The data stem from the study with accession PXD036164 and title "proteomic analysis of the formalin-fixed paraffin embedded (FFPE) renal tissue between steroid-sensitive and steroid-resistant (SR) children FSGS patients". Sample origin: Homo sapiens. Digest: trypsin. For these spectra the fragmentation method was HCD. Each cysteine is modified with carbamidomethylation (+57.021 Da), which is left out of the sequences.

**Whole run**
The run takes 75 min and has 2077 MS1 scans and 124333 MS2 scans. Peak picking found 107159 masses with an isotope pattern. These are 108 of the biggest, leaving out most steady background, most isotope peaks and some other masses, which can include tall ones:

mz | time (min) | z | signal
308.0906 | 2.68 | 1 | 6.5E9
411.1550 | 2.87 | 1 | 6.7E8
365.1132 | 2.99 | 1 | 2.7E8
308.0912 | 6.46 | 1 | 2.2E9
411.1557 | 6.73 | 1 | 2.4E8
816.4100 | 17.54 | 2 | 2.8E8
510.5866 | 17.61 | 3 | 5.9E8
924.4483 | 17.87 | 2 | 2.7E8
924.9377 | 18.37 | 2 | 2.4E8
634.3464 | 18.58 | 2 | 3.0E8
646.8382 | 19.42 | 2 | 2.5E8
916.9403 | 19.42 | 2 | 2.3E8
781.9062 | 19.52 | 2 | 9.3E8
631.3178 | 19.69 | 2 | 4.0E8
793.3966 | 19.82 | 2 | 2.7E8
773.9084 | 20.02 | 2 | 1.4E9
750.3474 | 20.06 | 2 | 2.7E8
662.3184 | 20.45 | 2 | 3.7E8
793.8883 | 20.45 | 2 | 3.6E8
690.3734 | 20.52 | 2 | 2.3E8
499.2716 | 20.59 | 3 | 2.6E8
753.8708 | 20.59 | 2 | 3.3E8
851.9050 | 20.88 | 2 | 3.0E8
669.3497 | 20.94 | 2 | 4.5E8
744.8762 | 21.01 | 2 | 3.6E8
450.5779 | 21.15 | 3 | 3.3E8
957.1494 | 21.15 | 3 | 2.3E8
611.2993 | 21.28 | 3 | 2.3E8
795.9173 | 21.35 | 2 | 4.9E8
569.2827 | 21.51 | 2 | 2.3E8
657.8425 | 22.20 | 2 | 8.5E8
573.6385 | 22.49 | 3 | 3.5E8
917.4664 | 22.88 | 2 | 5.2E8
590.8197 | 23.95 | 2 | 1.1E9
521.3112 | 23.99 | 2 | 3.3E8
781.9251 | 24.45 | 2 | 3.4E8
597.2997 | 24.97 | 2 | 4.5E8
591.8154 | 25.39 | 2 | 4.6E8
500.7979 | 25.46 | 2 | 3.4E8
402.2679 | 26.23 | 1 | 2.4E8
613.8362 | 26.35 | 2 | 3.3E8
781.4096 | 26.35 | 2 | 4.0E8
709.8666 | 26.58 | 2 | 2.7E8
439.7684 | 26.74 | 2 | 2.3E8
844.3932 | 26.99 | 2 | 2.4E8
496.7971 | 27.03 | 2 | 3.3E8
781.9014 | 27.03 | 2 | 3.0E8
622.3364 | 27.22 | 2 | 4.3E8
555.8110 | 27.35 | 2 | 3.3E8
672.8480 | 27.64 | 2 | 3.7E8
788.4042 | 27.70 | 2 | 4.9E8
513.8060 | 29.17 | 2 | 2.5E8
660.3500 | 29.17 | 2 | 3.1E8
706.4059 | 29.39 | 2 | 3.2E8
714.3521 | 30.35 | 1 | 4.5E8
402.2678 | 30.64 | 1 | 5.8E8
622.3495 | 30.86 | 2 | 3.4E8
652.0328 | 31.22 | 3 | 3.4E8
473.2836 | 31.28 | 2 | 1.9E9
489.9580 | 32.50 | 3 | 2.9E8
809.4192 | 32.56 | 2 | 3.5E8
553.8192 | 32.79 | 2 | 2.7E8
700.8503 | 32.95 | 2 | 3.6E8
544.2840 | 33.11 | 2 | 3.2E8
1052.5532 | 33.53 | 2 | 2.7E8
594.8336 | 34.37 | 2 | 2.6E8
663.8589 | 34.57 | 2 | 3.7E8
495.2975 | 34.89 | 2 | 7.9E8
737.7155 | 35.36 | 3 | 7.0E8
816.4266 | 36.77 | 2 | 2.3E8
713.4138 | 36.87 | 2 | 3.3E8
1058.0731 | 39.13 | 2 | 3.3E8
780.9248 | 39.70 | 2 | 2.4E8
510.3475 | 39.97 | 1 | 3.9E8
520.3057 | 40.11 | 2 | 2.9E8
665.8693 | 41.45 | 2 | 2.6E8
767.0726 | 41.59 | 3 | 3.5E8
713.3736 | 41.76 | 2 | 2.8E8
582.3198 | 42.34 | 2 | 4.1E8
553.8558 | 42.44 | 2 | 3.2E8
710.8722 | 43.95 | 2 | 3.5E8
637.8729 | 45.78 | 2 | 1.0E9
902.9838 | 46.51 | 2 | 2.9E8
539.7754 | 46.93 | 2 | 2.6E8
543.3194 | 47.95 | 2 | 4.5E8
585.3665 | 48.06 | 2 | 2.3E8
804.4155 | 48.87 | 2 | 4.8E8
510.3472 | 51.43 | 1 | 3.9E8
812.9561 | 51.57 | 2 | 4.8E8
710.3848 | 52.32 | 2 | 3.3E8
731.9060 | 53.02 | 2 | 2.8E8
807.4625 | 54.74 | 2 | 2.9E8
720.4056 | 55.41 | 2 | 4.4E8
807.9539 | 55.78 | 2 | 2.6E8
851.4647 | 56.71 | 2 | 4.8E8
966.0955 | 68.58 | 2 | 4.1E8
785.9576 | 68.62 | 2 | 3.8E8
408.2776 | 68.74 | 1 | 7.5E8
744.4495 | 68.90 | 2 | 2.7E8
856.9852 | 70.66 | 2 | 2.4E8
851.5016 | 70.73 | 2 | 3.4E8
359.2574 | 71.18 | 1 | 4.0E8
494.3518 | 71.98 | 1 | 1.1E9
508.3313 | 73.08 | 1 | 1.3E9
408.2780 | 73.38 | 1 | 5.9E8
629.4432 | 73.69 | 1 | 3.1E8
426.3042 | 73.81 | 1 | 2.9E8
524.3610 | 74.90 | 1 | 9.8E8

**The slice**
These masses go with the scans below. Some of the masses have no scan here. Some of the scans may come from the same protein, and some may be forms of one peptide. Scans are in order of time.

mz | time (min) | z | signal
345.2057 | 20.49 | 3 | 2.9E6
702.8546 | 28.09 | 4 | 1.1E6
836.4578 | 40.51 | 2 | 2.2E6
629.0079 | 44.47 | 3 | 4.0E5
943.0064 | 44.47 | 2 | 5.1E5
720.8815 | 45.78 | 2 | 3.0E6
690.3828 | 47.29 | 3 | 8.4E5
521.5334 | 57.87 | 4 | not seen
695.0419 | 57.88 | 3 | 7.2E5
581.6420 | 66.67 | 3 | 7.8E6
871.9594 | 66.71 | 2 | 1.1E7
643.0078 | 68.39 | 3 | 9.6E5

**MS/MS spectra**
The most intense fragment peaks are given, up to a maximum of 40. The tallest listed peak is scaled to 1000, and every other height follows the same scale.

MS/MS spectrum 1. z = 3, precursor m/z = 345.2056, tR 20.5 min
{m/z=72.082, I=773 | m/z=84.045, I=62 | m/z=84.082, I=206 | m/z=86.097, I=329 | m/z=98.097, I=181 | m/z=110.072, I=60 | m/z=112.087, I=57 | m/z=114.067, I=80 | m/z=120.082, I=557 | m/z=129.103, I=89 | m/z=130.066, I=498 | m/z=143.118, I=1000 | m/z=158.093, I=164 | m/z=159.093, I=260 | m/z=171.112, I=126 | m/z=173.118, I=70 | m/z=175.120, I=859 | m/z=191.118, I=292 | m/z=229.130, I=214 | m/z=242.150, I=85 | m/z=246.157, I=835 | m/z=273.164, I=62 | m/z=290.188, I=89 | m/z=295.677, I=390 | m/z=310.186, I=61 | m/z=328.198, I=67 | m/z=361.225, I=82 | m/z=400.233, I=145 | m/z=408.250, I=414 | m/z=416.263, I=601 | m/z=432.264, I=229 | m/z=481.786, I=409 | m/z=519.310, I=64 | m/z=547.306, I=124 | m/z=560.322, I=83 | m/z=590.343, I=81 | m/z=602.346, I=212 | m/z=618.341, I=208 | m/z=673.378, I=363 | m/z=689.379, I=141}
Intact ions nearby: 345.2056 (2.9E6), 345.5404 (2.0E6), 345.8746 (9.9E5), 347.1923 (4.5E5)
Interpretation: AFK[Methyl]AWAVAR
Conf.: very likely, 90%
Not ruled out: n/a
Protein: Albumin (ALB, P02768)
Fragment assignments: 72.082 -> V immonium | 112.087 -> R-NH3 immonium | 120.082 -> F immonium | 143.118 -> int. AV-CO | 158.093 -> y1-NH3 | 159.093 -> W immonium | 171.112 -> int. AV | 173.118 -> y3^2+ | 175.120 -> y1 | 191.118 -> a2 | 229.130 -> y2-NH3 | 242.150 -> int. AVA | 246.157 -> y2 | 290.188 -> int. FK[Methyl] | 328.198 -> y3-NH3 | 361.225 -> b3 | 400.233 -> int. K[Methyl]AW | 408.250 -> y7^2+ | 416.263 -> y4 | 432.264 -> b4 | 481.786 -> y8^2+ | 547.306 -> int. FK[Methyl]AW | 602.346 -> y5 | 618.341 -> b5 | 673.378 -> y6 | 689.379 -> b6

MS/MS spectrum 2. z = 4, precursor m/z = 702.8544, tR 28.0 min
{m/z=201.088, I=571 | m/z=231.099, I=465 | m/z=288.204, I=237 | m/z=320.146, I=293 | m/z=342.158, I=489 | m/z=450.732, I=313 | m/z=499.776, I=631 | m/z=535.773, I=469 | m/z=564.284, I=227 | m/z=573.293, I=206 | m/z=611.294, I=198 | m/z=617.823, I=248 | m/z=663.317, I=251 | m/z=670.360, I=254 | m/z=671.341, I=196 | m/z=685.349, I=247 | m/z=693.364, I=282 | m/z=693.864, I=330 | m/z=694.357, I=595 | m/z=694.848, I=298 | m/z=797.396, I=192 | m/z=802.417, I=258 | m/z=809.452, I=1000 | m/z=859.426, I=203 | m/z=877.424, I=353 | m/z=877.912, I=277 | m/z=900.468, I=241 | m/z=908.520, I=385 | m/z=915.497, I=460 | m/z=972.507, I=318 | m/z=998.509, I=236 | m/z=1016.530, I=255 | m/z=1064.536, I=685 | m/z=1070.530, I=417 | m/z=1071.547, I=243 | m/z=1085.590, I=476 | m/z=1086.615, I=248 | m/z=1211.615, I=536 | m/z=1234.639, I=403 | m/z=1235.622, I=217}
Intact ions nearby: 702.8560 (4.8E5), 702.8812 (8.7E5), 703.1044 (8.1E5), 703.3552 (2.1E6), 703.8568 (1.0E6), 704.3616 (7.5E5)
Interpretation: LVRPEVDVM[Oxidation]CTAFHD[Methyl]NEETFLKK
Conf.: long shot, 30%
Not ruled out: n/a
Protein: Albumin (ALB, P02768), if the peptide is right
Fragment assignments: 797.396 -> y13^2+ | 809.452 -> b7 | 877.424 -> y14^2+ | 908.520 -> b8

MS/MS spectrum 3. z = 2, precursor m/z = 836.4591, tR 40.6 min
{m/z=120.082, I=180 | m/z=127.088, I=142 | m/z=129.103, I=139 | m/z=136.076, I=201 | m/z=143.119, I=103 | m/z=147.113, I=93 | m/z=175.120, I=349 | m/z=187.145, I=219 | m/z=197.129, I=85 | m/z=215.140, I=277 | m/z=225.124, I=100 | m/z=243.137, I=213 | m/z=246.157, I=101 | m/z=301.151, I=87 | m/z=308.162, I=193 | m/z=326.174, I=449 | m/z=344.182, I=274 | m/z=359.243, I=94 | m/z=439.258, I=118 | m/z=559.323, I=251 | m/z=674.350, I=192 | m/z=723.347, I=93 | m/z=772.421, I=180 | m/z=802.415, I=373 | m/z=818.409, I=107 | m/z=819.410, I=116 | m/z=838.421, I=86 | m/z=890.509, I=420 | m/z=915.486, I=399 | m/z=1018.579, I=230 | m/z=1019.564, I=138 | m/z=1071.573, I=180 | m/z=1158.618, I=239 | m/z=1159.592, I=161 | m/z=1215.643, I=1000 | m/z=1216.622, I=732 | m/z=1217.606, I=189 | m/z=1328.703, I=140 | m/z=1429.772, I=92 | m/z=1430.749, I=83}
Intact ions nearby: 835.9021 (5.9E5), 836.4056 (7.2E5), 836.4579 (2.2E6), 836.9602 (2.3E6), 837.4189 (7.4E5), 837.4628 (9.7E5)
Interpretation: ELTIGSK[Formyl]LQDAEIAR
Conf.: very likely, 90%
Not ruled out: n/a
Protein: Protein S100-A6 (S100A6, P06703)
Fragment assignments: 175.120 -> y1 | 215.140 -> a2 | 225.124 -> b2-H2O | 243.137 -> b2 | 246.157 -> y2 | 301.151 -> int. GSK[Formyl] | 326.174 -> b3-H2O | 344.182 -> b3 | 359.243 -> y3 | 439.258 -> b4-H2O | 559.323 -> y5 | 674.350 -> y6 | 802.415 -> y7 | 915.486 -> y8 | 1071.573 -> y9 | 1158.618 -> y10 | 1215.643 -> y11 | 1429.772 -> y13

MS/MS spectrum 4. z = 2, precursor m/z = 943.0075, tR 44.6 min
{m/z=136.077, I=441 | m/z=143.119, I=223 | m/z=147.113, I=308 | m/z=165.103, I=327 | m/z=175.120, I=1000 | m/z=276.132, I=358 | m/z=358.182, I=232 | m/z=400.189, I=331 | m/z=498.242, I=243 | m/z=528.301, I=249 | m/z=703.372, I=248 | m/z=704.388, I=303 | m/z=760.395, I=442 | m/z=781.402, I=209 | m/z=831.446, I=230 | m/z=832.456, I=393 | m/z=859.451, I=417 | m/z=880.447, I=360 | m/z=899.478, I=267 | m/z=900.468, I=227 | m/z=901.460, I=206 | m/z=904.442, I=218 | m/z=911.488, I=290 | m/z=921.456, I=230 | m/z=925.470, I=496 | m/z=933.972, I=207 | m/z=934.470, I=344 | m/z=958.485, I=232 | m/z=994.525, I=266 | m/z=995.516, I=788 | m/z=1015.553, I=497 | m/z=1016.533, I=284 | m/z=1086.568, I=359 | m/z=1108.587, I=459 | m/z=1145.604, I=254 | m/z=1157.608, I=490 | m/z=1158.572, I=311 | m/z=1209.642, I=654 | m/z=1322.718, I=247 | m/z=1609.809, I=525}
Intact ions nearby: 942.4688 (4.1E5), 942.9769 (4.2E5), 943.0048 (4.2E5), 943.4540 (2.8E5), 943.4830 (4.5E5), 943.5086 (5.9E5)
Interpretation: LSVEEAVAAGVVGGEIQEK
Conf.: very likely, 90%
Not ruled out: n/a
Protein: Epiplakin (EPPK1, P58107)
Fragment assignments: 147.113 -> y1 | 703.372 -> y6 | 760.395 -> y7 | 781.402 -> b8-H2O | 859.451 -> y8 | 934.470 -> parent-NH3^2+ | 1015.553 -> y10 | 1086.568 -> y11 | 1157.608 -> y12

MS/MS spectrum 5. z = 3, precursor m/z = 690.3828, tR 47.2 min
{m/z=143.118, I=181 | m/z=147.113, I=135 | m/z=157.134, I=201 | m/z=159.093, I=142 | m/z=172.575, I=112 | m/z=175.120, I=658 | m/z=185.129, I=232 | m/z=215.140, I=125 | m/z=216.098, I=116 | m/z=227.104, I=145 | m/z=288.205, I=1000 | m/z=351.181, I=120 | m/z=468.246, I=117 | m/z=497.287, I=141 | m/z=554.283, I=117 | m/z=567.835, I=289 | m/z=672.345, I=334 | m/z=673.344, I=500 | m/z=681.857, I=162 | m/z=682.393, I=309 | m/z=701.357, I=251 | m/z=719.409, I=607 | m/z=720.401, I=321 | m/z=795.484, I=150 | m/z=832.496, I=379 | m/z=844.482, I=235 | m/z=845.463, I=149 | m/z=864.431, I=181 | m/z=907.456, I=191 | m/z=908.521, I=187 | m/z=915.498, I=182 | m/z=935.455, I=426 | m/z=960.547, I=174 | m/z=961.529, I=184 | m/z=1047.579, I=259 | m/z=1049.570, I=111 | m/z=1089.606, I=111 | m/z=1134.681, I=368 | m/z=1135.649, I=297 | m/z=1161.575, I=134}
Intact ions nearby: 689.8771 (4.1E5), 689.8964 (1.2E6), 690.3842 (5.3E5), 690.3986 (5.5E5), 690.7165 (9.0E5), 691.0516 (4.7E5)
Interpretation: RHPYFYAPELLFFAK[Methyl]R
Conf.: long shot, 35%
Not ruled out: n/a
Protein: Albumin (ALB, P02768), if the peptide is right
Fragment assignments: 175.120 -> y1 | 351.181 -> b5^2+ | 554.283 -> b4 | 567.835 -> y9^2+ | 682.393 -> y5 | 701.357 -> b5 | 795.484 -> y6 | 864.431 -> b6 | 907.456 -> a7 | 935.455 -> b7 | 1134.681 -> y9

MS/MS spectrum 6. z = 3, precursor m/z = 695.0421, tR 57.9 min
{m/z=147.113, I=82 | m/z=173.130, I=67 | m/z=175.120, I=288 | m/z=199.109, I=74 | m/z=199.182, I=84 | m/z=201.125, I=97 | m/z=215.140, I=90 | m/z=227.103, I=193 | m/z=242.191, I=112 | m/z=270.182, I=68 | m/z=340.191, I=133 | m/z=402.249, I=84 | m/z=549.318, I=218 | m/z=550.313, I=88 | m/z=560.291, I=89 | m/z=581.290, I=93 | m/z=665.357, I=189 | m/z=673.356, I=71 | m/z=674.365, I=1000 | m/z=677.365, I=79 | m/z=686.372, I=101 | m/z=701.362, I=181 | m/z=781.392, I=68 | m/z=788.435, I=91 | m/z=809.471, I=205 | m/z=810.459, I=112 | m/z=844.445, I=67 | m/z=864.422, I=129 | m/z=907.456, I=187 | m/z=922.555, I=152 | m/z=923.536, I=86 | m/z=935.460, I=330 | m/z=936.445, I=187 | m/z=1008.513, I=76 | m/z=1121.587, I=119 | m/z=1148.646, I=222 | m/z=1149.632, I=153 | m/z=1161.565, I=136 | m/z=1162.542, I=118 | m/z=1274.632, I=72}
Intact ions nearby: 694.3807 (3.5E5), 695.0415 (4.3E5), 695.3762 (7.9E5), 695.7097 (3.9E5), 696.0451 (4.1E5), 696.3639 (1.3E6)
Interpretation: RHPYFYAPELLFFAK[Formyl]R
Conf.: very likely, 90%
Not ruled out: n/a
Protein: Albumin (ALB, P02768)
Fragment assignments: 175.120 -> y1 | 340.191 -> int. PEL | 402.249 -> y3 | 549.318 -> y4 | 701.362 -> b5 | 809.471 -> y6 | 864.422 -> b6 | 922.555 -> y7 | 935.460 -> b7 | 1148.646 -> y9 | 1161.565 -> b9 | 1274.632 -> b10

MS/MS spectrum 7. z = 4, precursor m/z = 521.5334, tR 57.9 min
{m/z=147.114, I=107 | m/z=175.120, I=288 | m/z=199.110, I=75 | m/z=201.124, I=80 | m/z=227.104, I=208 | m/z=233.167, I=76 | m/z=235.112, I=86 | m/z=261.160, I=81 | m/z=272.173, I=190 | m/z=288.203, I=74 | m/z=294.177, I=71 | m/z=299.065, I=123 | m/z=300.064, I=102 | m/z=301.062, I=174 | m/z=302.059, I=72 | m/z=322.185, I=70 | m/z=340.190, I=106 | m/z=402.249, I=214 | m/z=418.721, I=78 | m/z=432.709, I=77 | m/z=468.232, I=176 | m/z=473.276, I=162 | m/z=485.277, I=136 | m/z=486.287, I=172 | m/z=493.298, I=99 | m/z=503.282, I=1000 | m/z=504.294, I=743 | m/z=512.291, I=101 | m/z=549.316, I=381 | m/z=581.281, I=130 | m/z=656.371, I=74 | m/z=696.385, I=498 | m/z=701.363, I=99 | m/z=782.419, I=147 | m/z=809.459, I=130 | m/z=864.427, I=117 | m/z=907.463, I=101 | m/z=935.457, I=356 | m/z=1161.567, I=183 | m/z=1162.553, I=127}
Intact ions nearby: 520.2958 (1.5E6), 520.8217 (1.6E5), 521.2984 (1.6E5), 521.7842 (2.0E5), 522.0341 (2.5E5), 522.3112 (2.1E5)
The same neutral mass as scan 6, in a different charge state and at about the same time. Shared peaks include that scan's b5, b6, b7, b9, y1, y3 and y4.
Interpretation: RHPYFYAPELLFFAK[Formyl]R
Conf.: very likely, 90%
Not ruled out: n/a
Protein: Albumin (ALB, P02768)
Fragment assignments: 175.120 -> y1 | 340.190 -> int. PEL | 402.249 -> y3 | 432.709 -> b6^2+ | 468.232 -> b7^2+ | 549.316 -> y4 | 581.281 -> b9^2+ | 696.385 -> y5 | 701.363 -> b5 | 864.427 -> b6 | 907.463 -> a7 | 935.457 -> b7 | 1161.567 -> b9

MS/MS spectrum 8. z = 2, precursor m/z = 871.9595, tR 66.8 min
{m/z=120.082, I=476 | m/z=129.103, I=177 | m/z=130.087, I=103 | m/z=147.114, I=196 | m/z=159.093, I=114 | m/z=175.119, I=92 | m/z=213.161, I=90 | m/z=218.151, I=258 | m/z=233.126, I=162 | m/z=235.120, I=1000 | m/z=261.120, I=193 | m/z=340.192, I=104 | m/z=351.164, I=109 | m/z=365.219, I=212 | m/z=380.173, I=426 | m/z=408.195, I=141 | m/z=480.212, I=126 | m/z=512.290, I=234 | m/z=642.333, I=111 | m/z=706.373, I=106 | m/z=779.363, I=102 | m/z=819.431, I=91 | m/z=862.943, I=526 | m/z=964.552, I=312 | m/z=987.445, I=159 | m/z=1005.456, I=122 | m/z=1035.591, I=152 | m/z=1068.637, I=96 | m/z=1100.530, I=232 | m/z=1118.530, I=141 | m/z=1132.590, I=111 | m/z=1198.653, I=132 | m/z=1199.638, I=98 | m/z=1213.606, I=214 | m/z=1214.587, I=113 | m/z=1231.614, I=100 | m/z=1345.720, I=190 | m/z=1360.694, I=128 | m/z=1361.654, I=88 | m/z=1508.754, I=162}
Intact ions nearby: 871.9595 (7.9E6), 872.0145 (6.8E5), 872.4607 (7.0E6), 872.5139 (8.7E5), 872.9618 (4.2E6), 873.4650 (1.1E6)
Interpretation: HPYFYAPELLFFAK
Conf.: near certain, 99%
Not ruled out: n/a
Protein: Albumin (ALB, P02768)
Fragment assignments: 120.082 -> F immonium | 129.103 -> y1-H2O | 130.087 -> y1-NH3 | 147.114 -> y1 | 218.151 -> y2 | 235.120 -> b2 | 365.219 -> y3 | 380.173 -> b3-H2O | 408.195 -> int. PYF | 512.290 -> y4 | 779.363 -> b6 | 862.943 -> parent-H2O^2+ | 964.552 -> y8 | 987.445 -> b8-H2O | 1005.456 -> b8 | 1035.591 -> y9 | 1100.530 -> b9-H2O | 1118.530 -> b9 | 1198.653 -> y10 | 1213.606 -> b10-H2O | 1231.614 -> b10 | 1345.720 -> y11 | 1360.694 -> b11-H2O

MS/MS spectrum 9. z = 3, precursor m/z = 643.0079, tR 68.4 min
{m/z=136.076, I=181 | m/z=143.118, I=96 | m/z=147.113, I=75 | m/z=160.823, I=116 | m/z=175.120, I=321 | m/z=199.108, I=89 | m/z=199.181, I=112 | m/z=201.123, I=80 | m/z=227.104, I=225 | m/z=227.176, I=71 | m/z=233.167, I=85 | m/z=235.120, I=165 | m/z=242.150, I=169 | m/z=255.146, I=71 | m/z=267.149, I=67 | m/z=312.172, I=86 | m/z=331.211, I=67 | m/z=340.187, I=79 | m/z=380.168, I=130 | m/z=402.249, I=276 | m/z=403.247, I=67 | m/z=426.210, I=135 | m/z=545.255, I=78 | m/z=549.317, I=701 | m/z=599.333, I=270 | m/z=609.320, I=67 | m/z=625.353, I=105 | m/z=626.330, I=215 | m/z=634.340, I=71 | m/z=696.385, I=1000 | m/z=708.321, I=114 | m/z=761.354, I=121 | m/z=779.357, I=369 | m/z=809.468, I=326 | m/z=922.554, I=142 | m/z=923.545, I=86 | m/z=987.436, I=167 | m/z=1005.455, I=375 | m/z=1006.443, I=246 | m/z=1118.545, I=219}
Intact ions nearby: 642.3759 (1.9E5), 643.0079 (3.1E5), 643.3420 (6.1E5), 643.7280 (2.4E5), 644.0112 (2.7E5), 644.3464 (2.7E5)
Against scan 6, the neutral mass is about 156.10 Da lighter. Shared peaks include that scan's y1, y3, y4, y6 and y7. Shifted by that mass: that scan's b5 to 545.255 (b4 here), b6 to 708.321 (b5 here), b7 to 779.357 (b6 here), b9 to 1005.455 (b8 here), b10 to 1118.545 (b9 here).
Interpretation: HPYFYAPELLFFAK[Formyl]R
Conf.: very likely, 90%
Not ruled out: n/a
Protein: Albumin (ALB, P02768)
Fragment assignments: 136.076 -> Y immonium | 175.120 -> y1 | 199.108 -> int. PE-CO | 199.181 -> int. LL-CO | 227.104 -> int. PE | 227.176 -> int. LL | 235.120 -> b2 | 331.211 -> y2 | 340.187 -> y5-NH3^2+ | 402.249 -> y3 | 545.255 -> b4 | 549.317 -> y4 | 696.385 -> y5 | 708.321 -> b5 | 761.354 -> b6-H2O | 779.357 -> b6 | 809.468 -> y6 | 922.554 -> y7 | 987.436 -> b8-H2O | 1005.455 -> b8 | 1118.545 -> b9

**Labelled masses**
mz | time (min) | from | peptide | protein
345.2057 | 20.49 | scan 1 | AFK[Methyl]AWAVAR | ALB
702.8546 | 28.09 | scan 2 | LVRPEVDVM[Oxidation]CTAFHD[Methyl]NEETFLKK (only a guess) | ALB, if the peptide is right
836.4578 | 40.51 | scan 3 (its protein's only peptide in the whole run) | ELTIGSK[Formyl]LQDAEIAR | S100A6 (rests on one peptide)
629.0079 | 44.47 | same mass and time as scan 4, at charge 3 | LSVEEAVAAGVVGGEIQEK | EPPK1
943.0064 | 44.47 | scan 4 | LSVEEAVAAGVVGGEIQEK | EPPK1
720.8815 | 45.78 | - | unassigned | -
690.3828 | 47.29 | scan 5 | RHPYFYAPELLFFAK[Methyl]R (only a guess) | ALB, if the peptide is right
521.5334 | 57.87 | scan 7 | RHPYFYAPELLFFAK[Formyl]R | ALB
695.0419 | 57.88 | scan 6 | RHPYFYAPELLFFAK[Formyl]R | ALB
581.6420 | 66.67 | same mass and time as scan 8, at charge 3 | HPYFYAPELLFFAK | ALB
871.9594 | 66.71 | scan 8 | HPYFYAPELLFFAK | ALB
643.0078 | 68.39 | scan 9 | HPYFYAPELLFFAK[Formyl]R | ALB

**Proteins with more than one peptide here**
- Scans 1, 6, 7, 8 and 9: 4 peptides of Albumin (ALB, P02768). These scans cover residues 169-184 and 234-242 of its 609 residues. Scans 2 and 5 may belong here too.